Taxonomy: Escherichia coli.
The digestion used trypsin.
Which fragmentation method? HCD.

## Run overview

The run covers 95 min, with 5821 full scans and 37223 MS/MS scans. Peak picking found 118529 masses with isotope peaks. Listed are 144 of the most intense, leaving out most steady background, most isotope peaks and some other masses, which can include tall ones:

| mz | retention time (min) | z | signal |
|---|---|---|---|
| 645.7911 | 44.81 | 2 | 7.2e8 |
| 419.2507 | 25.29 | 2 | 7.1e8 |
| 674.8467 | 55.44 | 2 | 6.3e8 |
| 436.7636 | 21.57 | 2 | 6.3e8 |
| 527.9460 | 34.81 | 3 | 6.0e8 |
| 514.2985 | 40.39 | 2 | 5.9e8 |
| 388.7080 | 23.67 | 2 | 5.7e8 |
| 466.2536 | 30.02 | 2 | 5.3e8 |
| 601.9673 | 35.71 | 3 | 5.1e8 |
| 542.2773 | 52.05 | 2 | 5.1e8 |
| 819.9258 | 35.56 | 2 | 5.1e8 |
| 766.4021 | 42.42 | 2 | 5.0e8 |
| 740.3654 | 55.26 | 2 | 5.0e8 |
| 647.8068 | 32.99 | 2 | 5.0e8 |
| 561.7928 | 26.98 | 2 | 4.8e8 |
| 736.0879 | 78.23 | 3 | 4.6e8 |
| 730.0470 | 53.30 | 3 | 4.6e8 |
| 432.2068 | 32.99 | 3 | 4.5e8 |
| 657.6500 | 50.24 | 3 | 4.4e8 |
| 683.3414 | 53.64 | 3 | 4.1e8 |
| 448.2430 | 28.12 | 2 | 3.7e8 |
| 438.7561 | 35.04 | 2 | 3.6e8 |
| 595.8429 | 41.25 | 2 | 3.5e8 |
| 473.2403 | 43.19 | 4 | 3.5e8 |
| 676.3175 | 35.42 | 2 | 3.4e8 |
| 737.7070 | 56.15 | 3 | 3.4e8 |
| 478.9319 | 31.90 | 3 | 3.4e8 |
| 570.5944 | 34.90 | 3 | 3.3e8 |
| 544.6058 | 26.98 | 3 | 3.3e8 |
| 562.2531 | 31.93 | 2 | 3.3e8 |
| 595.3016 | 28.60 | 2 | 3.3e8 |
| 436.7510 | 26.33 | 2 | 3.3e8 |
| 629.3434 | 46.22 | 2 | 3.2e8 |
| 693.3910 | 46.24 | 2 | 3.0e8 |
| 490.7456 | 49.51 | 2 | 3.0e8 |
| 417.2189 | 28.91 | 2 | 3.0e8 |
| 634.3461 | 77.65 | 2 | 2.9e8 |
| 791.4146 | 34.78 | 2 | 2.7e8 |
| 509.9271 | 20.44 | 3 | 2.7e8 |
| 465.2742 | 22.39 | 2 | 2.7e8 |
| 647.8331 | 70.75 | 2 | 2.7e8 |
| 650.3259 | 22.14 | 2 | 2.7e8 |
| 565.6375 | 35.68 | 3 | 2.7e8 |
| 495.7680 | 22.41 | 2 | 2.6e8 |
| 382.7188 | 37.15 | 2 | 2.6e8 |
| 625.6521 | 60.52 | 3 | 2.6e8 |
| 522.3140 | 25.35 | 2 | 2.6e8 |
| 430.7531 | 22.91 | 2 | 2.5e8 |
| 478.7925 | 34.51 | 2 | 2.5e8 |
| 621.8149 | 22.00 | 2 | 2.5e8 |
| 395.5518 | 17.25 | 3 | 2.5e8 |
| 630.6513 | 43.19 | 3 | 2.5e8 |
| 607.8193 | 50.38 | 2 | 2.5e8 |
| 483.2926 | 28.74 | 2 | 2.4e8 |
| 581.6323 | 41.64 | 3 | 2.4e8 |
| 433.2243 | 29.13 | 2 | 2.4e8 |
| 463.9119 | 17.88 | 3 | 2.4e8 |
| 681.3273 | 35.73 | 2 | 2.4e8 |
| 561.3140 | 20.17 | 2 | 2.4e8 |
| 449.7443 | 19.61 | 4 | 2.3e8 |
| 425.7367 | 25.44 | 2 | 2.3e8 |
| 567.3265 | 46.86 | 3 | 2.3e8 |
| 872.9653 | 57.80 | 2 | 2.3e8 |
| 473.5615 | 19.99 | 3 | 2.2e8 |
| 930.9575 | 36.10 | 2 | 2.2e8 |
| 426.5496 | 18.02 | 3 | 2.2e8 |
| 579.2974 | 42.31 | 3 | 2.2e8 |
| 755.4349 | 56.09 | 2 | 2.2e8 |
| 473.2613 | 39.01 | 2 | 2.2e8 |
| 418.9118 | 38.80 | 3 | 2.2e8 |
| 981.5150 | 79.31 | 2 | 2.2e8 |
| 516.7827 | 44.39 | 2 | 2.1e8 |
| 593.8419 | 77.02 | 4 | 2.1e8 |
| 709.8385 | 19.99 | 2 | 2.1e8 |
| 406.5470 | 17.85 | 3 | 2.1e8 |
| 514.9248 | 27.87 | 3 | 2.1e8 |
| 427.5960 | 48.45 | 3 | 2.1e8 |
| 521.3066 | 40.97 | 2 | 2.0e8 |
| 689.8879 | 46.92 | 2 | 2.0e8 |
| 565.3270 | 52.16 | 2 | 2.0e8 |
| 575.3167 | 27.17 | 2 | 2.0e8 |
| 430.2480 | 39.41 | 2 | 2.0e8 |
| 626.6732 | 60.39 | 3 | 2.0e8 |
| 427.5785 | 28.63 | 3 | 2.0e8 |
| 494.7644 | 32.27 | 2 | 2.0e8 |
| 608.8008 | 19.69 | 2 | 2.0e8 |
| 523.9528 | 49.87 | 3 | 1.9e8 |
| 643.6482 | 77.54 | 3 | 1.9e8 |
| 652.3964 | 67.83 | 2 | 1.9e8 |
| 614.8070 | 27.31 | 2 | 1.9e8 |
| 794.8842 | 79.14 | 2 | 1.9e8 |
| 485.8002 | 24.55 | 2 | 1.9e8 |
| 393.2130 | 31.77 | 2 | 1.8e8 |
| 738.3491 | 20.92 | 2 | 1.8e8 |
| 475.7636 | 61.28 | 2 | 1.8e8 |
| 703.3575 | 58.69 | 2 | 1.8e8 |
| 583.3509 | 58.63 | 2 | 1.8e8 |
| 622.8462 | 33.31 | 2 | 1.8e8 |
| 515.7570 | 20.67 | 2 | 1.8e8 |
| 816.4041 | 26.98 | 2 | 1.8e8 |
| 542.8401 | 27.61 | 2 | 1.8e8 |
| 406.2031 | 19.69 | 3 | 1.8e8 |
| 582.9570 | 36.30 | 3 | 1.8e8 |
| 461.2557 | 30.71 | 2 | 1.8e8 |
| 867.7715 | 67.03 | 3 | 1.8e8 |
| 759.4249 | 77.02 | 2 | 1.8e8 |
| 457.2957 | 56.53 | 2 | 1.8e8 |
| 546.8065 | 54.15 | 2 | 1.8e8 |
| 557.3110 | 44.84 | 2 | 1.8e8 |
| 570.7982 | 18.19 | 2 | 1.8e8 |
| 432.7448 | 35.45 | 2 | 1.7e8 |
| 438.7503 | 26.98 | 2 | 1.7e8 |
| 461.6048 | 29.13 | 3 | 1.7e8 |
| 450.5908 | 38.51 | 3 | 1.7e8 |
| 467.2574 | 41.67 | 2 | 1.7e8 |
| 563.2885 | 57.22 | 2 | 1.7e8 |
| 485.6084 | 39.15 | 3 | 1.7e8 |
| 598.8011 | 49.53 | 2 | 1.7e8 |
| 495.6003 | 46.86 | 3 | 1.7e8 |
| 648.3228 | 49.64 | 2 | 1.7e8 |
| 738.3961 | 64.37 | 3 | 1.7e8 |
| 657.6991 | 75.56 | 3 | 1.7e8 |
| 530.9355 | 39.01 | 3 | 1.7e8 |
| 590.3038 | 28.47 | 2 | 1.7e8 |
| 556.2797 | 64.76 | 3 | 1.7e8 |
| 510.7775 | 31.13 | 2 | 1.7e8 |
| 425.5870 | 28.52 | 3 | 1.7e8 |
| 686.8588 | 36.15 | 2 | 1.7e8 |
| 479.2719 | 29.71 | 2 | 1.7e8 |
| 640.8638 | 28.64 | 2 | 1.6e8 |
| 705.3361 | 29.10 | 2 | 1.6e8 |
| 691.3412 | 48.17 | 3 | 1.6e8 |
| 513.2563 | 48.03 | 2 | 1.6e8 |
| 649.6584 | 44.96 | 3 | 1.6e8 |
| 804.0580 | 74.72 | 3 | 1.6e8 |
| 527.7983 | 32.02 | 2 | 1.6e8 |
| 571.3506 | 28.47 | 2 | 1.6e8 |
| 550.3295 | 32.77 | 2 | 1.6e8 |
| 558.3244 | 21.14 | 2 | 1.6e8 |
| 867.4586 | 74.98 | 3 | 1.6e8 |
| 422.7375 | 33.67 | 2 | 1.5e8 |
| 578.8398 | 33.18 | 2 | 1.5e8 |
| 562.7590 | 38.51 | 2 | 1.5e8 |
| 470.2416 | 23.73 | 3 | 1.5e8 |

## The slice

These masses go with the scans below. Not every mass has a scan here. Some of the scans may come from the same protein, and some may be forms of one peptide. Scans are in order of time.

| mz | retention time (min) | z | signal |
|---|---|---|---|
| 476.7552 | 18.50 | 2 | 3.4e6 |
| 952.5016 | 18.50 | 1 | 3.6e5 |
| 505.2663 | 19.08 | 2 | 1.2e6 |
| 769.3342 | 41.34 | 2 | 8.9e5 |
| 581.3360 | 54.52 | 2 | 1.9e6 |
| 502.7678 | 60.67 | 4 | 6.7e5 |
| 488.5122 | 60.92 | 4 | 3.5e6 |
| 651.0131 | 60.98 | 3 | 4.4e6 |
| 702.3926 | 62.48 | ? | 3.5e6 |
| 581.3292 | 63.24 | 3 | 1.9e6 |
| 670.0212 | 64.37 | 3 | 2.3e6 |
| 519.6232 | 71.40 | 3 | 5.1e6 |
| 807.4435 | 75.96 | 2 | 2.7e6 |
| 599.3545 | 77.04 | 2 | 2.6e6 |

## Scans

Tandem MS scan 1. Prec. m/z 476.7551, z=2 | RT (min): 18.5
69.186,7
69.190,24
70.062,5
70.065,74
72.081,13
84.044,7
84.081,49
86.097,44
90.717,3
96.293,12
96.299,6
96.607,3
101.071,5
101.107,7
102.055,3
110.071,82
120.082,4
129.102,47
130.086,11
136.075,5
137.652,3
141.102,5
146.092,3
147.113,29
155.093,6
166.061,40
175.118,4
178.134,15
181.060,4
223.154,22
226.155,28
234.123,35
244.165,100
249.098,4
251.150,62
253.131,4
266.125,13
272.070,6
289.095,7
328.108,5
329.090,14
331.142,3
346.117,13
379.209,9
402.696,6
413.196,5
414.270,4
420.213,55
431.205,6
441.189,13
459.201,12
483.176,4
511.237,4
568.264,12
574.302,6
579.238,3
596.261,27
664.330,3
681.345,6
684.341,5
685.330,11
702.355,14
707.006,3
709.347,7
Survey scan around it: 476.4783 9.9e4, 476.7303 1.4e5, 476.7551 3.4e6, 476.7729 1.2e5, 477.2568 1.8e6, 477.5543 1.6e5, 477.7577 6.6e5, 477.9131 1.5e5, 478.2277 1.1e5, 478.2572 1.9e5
Candidate sequences:
1. LHQC(cam)GLPK (confident, 99%)
Ion assignments:
y2 244.165
H immonium 110.071
P immonium 70.065
b2 251.150
y7^2+ 420.213
K-NH3 immonium 84.081
y1-H2O 129.102
L/I immonium 86.097
y1 147.113
y2-H2O 226.155
b5 596.261
a2 223.154
y6 702.355
internal-HQ 266.125
internal-QC(cam)G 346.117
a5 568.264
internal-QC(cam)GL 459.201
y6-NH3 685.330
y1-NH3 130.086
b3 379.209
internal-QC(cam) 289.095
Q-NH3 immonium 84.044
K immonium 101.107
b6 709.347
y5 574.302
a6 681.345
Q immonium 101.071
y4 414.270
internal-HQC(cam)G 483.176
internal-C(cam)GL 331.142
b5-NH3 579.238

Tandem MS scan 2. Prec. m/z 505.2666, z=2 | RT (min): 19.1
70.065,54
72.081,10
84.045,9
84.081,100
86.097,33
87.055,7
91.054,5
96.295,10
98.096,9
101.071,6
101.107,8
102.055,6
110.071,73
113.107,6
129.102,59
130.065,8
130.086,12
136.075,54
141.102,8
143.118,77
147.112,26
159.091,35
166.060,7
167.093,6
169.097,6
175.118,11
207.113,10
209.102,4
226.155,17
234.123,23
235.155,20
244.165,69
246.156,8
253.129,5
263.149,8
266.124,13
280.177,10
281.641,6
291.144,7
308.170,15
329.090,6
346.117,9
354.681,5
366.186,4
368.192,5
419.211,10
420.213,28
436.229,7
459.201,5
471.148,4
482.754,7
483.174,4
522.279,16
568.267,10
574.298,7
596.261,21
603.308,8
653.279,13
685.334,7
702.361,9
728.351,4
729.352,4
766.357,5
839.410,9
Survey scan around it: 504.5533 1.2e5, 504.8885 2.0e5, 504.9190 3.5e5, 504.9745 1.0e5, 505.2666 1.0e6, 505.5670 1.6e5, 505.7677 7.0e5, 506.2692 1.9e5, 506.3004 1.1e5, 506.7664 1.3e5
Relative to scan 1, this peptide measures about 57.02 Da heavier. Shared peaks include scan 1's y1, y2, y5, y6 and y7^2+. Shifted by that mass: scan 1's b2 to 308.170, b3 to 436.229, b5 to 653.279, b6 to 766.357.
Candidate sequences:
1. (cam)-LHQC(cam)GLPK (probable, 85%)
Ion assignments:
K-NH3 immonium 84.081
a1 143.118
H immonium 110.071
y2 244.165
y1-H2O 129.102
P immonium 70.065
L/I immonium 86.097
y7^2+ 420.213
y1 147.112
b4 596.261
y2-H2O 226.155
b2 308.170
internal-HQ 266.124
b5 653.279
y1-NH3 130.086
a4 568.267
a2 280.177
Q-NH3 immonium 84.045
y6 702.361
internal-QC(cam)G 346.117
y7 839.410
K immonium 101.107
y6-NH3 685.334
b3 436.229
y5 574.298
Q immonium 101.071
b6 766.357
internal-QC(cam)GL 459.201
internal-HQC(cam)G 483.174

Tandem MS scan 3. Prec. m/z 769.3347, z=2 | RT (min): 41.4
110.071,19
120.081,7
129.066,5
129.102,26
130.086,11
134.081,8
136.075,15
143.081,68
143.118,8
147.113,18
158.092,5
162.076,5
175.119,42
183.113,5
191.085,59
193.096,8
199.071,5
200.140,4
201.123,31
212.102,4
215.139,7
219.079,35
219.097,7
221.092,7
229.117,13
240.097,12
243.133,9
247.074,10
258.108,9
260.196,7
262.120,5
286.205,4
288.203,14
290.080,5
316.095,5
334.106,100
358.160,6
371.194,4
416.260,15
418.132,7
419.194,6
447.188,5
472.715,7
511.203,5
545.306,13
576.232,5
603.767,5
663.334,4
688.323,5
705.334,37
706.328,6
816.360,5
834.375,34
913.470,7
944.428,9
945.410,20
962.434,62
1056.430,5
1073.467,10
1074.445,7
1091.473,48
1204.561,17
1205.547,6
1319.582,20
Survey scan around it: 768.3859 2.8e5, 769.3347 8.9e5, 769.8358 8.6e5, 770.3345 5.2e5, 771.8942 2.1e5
Candidate sequences:
1. SMDLEQEC(cam)EQLR (confident, 99%)
Ion assignments:
b3 334.106
y7 962.434
a2 191.085
y8 1091.473
y1 175.119
y5 705.334
b2 219.079
y6 834.375
internal-DL-CO 201.123
y10 1319.582
y7-NH3 945.410
y9 1204.561
y3 416.260
y2 288.203
y4 545.306
internal-DL 229.117
internal-EQ-H2O 240.097
y8-H2O 1073.467
internal-MD 247.074
internal-EQ 258.108
internal-LE 243.133
y7-H2O 944.428
y7-H2O^2+ 472.715
y8-NH3 1074.445
internal-LE-CO 215.139
a4 419.194
internal-DLE 358.160
internal-EC(cam) 290.080
y6-H2O 816.360
y1-NH3 158.092
b3-H2O 316.095
b5 576.232
b4 447.188
internal-LEQ 371.194

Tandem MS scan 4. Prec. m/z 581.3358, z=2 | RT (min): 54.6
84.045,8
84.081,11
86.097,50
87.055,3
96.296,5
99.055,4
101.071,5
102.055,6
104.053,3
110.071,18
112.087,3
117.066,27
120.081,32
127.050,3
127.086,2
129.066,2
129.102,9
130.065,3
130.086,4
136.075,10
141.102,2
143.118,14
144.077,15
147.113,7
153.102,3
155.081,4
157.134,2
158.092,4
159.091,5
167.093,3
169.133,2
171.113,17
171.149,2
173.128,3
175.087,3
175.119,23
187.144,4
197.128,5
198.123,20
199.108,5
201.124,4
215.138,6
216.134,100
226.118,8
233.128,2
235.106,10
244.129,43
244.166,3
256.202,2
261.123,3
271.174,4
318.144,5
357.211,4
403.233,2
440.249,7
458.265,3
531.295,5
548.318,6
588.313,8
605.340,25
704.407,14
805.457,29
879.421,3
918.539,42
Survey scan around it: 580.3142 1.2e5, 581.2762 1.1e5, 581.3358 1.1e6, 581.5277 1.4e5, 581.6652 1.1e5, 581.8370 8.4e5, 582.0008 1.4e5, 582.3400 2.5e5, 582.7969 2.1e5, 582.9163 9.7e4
Candidate sequences:
1. (cam)-SVITVGPYLR (likely, 70%)
Ion assignments:
a2 216.134
L/I immonium 86.097
b2 244.129
y8 918.539
y7 805.457
a1 117.066
y5 605.340
y1 175.119
y6 704.407
Y immonium 136.075
y5-NH3 588.313
b2-H2O 226.118
b4-H2O 440.249
y4 548.318
internal-IT 215.138
internal-IT-H2O 197.128
internal-GPY 318.144
y4-NH3 531.295
y1-NH3 158.092
internal-TV 201.124
b3 357.211
internal-GP 155.081
internal-IT-CO 187.144
y2-NH3 271.174
R-NH3 immonium 112.087
internal-TV-CO 173.128
b4 458.265
internal-PY 261.123
internal-GP-CO 127.086
y7^2+ 403.233
internal-PY-CO 233.128

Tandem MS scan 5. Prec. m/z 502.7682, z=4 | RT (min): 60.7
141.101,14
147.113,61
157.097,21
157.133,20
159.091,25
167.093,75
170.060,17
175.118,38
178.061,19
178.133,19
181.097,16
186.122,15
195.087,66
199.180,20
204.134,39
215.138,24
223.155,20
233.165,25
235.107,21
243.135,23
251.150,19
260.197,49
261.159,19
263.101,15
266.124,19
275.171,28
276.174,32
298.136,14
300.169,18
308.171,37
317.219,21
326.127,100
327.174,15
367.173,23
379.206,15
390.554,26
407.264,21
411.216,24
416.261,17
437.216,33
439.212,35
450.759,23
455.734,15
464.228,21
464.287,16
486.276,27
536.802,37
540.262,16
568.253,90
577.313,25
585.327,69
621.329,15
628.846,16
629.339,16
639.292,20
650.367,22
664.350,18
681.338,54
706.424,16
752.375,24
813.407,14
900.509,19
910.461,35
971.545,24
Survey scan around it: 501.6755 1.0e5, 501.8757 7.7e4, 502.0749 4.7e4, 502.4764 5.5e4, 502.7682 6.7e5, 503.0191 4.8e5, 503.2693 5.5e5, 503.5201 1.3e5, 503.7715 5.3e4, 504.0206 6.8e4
Candidate sequences:
1. MGHIELASPTAH(cam)IWFLK (likely, 65%)
Ion assignments:
b3 326.127
b5 568.253
internal-GH-CO 167.093
y9^2+ 585.327
internal-GH 195.087
y1 147.113
b6 681.338
y2 260.197
y3^2+ 204.134
internal-H(cam)I 308.171
y8^2+ 536.802
b4 439.212
internal-GHIE 437.216
y7^2+ 486.276
y9^3+ 390.554
internal-FL-CO 233.165
W immonium 159.091
y7 971.545
internal-IE-CO 215.138
a4 411.216
b7 752.375
y6^2+ 450.759
internal-TAH(cam) 367.173
internal-IE 243.135
y3 407.264
internal-PTAH(cam) 464.228
internal-HI-CO 223.155
internal-FL 261.159
internal-HI 251.150
internal-AH(cam) 266.124
y6 900.509
internal-IW 300.169
y10^2+ 628.846
a5 540.262
y5 706.424
internal-AH(cam)I 379.206
a3 298.136

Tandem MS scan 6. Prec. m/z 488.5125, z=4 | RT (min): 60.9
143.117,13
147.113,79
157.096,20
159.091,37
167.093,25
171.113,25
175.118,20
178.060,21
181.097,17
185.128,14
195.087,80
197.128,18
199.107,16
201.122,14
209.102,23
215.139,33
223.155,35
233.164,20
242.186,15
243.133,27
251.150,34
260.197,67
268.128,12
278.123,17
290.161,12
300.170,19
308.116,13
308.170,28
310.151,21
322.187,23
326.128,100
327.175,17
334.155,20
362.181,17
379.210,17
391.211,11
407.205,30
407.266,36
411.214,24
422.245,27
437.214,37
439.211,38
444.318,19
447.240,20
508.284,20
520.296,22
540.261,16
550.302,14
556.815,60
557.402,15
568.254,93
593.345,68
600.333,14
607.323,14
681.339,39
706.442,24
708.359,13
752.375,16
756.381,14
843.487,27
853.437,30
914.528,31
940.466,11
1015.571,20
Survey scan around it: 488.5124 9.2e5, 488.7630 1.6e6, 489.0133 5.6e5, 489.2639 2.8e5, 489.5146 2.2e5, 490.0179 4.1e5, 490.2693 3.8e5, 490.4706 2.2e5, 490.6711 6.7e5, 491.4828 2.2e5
Candidate sequences:
1. MGHIELASPTAHIWFLK (confident, 99%)
Ion assignments:
b3 326.128
b5 568.254
internal-GH 195.087
y1 147.113
y4 593.345
y2 260.197
y9^2+ 556.815
b6 681.339
b4 439.211
internal-GHIE 437.214
W immonium 159.091
y3 407.266
internal-HI-CO 223.155
internal-HI 251.150
internal-IE-CO 215.139
y7 914.528
internal-PTAH 407.205
internal-GHI 308.170
y6 843.487
internal-IE 243.133
y6^2+ 422.245
internal-GH-CO 167.093
internal-PT-CO 171.113
a4 411.214
internal-AH 209.102
internal-AHI 322.187
internal-TAH 310.151
internal-WF 334.155
internal-IWF 447.240
y8^2+ 508.284
y8 1015.571
internal-IW 300.170
internal-PT-H2O 181.097
internal-PT 199.107
a5 540.261
b7 752.375
y2-H2O 242.186
y10^2+ 600.333
internal-LA 185.128
b3-H2O 308.116

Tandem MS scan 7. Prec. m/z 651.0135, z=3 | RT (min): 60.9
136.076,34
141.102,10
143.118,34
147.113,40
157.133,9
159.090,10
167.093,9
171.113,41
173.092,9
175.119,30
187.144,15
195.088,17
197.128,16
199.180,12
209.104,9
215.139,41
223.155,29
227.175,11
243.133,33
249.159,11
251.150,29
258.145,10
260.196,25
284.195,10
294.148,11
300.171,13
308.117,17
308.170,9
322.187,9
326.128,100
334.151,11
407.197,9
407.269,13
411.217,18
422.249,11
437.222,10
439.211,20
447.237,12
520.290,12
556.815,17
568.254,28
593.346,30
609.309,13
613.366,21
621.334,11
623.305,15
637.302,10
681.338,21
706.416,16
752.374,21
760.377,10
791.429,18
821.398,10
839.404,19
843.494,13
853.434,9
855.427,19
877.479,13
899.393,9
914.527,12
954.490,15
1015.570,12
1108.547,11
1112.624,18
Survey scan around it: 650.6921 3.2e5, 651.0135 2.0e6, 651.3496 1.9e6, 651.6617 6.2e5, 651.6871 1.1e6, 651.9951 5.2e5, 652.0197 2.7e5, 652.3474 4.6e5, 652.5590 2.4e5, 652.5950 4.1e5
The same neutral mass as scan 6, in a different charge state and at about the same time. The peaks in common include that scan's y2, y3, y4, y6, y6^2+, y7, y8 and y9^2+.
Candidate sequences:
1. MGHIELASPTAHIWFLK (confident, 99%)
Ion assignments:
b3 326.128
internal-IE-CO 215.139
y1 147.113
internal-IE 243.133
y4 593.346
internal-HI 251.150
internal-HI-CO 223.155
b5 568.254
y2 260.196
b7 752.374
b6 681.338
b4 439.211
b8 839.404
a4 411.217
y9 1112.624
internal-GH 195.088
b3-H2O 308.117
y9^2+ 556.815
b12^2+ 623.305
y6 843.494
internal-IW 300.171
y3 407.269
y8 1015.570
internal-PTAHI 520.290
y7 914.527
internal-IWF 447.237
y6^2+ 422.249
b11 1108.547
W immonium 159.090
b8-H2O 821.398
internal-AH 209.104
internal-AHI 322.187
internal-GH-CO 167.093
internal-GHI 308.170
internal-TA 173.092

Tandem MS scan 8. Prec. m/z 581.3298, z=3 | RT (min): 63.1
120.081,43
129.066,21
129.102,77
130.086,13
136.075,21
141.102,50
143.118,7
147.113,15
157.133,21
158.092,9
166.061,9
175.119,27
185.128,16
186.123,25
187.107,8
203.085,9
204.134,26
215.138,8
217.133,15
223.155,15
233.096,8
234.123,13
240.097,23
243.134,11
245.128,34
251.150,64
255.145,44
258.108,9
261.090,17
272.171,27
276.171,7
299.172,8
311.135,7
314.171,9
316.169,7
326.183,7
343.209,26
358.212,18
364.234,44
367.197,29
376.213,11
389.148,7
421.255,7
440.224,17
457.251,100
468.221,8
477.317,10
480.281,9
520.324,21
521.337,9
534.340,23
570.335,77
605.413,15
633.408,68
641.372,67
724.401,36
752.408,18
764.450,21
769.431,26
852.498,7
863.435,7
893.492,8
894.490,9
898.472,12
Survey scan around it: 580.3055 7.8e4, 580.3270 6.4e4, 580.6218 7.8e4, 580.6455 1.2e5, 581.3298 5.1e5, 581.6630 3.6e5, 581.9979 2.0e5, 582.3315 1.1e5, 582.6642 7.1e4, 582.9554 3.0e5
Candidate sequences:
1. (cam)-KMALELFKPFIYGK (possible, 50%)
2. K(cam)MALELFKPFIYGK (unlikely, 15%)
3. KM(cam)ALELFKPFIYGK (unlikely, 5%)
Ion assignments (first sequence):
y1-H2O 129.102
F immonium 120.081
y6 724.401
y3 367.197
y2 204.134
b1 186.123
Y immonium 136.075
internal-PFI 358.212
y1 147.113
y1-NH3 130.086
y4 480.281
internal-ALE 314.171
y2-NH3 187.107
y7 852.498
internal-MAL 316.169

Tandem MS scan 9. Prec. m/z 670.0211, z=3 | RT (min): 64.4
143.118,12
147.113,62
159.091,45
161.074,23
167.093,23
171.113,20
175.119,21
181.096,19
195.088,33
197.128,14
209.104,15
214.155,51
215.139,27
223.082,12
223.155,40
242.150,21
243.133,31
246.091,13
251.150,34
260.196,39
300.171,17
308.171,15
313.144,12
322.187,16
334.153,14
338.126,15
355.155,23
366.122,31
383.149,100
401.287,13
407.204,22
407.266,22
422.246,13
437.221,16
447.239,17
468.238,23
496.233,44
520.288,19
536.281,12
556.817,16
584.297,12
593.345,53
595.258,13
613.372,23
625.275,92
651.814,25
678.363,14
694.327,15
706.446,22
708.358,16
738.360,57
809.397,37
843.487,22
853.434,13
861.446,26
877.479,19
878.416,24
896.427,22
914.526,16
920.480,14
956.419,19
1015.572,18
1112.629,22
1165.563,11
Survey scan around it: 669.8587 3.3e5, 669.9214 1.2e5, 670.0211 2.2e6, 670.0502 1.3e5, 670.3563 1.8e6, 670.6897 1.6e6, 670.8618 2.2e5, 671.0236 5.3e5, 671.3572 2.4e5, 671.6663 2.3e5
Compared with scan 6, the neutral mass is about 57.02 Da heavier. Recurring here: scan 6's y2, y3, y4, y6, y6^2+, y7, y8 and y9^2+. Shifted by that mass: scan 6's b3 to 383.149, b4 to 496.233, b5 to 625.275, b6 to 738.360, b7 to 809.397.
Candidate sequences:
1. (cam)-MGHIELASPTAHIWFLK (possible, 55%)
2. MGH(cam)IELASPTAHIWFLK (unlikely, 10%)
Ion assignments (first sequence):
b3 383.149
b5 625.275
y1 147.113
b6 738.360
y4 593.345
W immonium 159.091
b4 496.233
internal-HI-CO 223.155
y2 260.196
b7 809.397
internal-HI 251.150
internal-GH 195.088
internal-IE 243.133
internal-IE-CO 215.139
b12^2+ 651.814
b8-H2O 878.416
a4 468.238
a1 161.074
a3 355.155
internal-GH-CO 167.093
y3 407.266
y6 843.487
b8 896.427
internal-PTAH 407.204
y9 1112.629
internal-PTAHI 520.288
y8 1015.572
internal-IW 300.171
internal-IWF 447.239
y9^2+ 556.817
b13^2+ 708.358
internal-AHI 322.187
y7 914.526
internal-GHI 308.171
internal-AH 209.104
internal-WF 334.153
y6^2+ 422.246
b2 246.091
internal-HIWF 584.297
b5^2+ 313.144
b11 1165.563

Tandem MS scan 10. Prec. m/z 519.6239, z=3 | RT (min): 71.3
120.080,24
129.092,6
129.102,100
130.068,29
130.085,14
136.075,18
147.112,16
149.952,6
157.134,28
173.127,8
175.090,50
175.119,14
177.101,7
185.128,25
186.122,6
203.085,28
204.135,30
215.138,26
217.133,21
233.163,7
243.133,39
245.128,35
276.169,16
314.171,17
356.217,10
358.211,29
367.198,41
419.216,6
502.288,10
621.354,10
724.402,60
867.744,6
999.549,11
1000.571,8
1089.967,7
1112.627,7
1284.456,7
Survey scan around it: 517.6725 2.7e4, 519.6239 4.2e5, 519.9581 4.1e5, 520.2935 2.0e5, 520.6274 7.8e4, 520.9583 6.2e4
Candidate sequences:
1. MALELFKPFIYGK (confident, 98%)
Ion assignments:
y1-H2O 129.102
y6 724.402
a2 175.090
y3 367.198
y2 204.135
internal-PFI 358.211
b2 203.085
F immonium 120.080
Y immonium 136.075
internal-ALE 314.171
y1 147.112
y1-NH3 130.085
y10^2+ 621.354
internal-LEL 356.217

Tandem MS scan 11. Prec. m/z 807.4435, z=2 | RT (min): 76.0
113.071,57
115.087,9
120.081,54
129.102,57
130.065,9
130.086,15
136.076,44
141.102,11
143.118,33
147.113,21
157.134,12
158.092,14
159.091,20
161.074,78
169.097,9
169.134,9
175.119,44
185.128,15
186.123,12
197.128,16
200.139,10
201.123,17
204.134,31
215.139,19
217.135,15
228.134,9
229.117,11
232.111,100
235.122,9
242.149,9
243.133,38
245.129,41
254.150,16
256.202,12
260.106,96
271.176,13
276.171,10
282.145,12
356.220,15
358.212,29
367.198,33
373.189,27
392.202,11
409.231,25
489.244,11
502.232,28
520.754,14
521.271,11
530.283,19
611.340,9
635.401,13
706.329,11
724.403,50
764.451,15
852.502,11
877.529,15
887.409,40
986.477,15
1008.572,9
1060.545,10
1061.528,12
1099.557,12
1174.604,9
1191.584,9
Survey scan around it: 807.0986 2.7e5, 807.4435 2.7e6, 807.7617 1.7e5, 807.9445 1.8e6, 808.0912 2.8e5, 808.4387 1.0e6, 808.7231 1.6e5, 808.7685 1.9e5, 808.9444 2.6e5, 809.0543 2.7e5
Compared with scan 10, the neutral mass is about 57.02 Da heavier. Recurring here: that scan's y1, y2, y3 and y6. Shifted by that mass: that scan's b2 to 260.106.
Candidate sequences:
1. (cam)-MALELFKPFIYGK (likely, 65%)
2. M(cam)ALELFKPFIYGK (unlikely, 5%)
Ion assignments (first sequence):
a2 232.111
b2 260.106
a1 161.074
y1-H2O 129.102
F immonium 120.081
y6 724.403
Y immonium 136.076
y3 367.198
y2 204.134
internal-PFI 358.212
b4 502.232
b3 373.189
y1 147.113
internal-LEL 356.220
y1-NH3 130.086
y2-H2O 186.123
y7 852.502

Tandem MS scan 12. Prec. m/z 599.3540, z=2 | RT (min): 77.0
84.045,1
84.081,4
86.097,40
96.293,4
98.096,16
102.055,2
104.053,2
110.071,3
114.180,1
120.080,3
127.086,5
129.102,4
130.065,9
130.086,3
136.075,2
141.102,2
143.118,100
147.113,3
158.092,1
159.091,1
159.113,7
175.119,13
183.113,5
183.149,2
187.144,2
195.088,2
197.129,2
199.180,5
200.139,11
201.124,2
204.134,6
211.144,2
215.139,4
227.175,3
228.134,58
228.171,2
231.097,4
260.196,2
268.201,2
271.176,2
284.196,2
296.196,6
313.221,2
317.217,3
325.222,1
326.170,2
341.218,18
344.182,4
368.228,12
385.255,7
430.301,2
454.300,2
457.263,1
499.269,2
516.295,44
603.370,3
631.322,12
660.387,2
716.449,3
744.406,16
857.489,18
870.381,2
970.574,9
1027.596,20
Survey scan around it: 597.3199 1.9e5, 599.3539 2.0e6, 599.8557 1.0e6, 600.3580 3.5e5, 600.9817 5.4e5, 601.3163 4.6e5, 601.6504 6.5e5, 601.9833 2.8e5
Candidate sequences:
1. (cam)-IGLLLDMPLR (probable, 90%)
Ion assignments:
a1 143.118
b2 228.134
y4 516.295
L/I immonium 86.097
y9 1027.596
y7 857.489
b3 341.218
y6 744.406
y1 175.119
y3-NH3 368.228
y5 631.322
a2 200.139
y8 970.574
y3 385.255
internal-LL-CO 199.180
internal-LL 227.175
y4-NH3 499.269
internal-PL 211.144
a3 313.221
b4 454.300
M immonium 104.053
y2-NH3 271.176
internal-PL-CO 183.149
internal-GLL 284.196
y1-NH3 158.092

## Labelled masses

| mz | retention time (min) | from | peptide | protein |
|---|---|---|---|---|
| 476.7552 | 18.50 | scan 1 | LHQC(cam)GLPK | rpoC |
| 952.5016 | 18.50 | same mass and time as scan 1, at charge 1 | LHQC(cam)GLPK | rpoC |
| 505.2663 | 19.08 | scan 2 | (cam)-LHQC(cam)GLPK | rpoC |
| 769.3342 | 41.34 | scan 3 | SMDLEQEC(cam)EQLR | rpoC |
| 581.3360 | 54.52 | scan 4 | (cam)-SVITVGPYLR (uncertain) | rpoC, if the peptide is right |
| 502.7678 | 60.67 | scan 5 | MGHIELASPTAH(cam)IWFLK (uncertain) | rpoC, if the peptide is right |
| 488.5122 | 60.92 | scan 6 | MGHIELASPTAHIWFLK | rpoC |
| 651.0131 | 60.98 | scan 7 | MGHIELASPTAHIWFLK | rpoC |
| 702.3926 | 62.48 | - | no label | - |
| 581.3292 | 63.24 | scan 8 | (cam)-KMALELFKPFIYGK (only a guess) | rpoC, if the peptide is right |
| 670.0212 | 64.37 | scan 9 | (cam)-MGHIELASPTAHIWFLK (uncertain) | rpoC, if the peptide is right |
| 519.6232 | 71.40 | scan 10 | MALELFKPFIYGK | rpoC |
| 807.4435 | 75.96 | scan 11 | (cam)-MALELFKPFIYGK (uncertain) | rpoC, if the peptide is right |
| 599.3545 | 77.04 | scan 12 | (cam)-IGLLLDMPLR | rpoC |

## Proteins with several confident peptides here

- Scans 1, 2, 3, 6, 7, 10 and 12: 5 peptides of DNA-directed RNA polymerase subunit beta' (rpoC, P0A8T8). These scans cover residues 102-118, 124-133, 191-202, 363-370 and 372-384 of its 1407 residues. Scans 4, 5, 8, 9 and 11 may belong here too.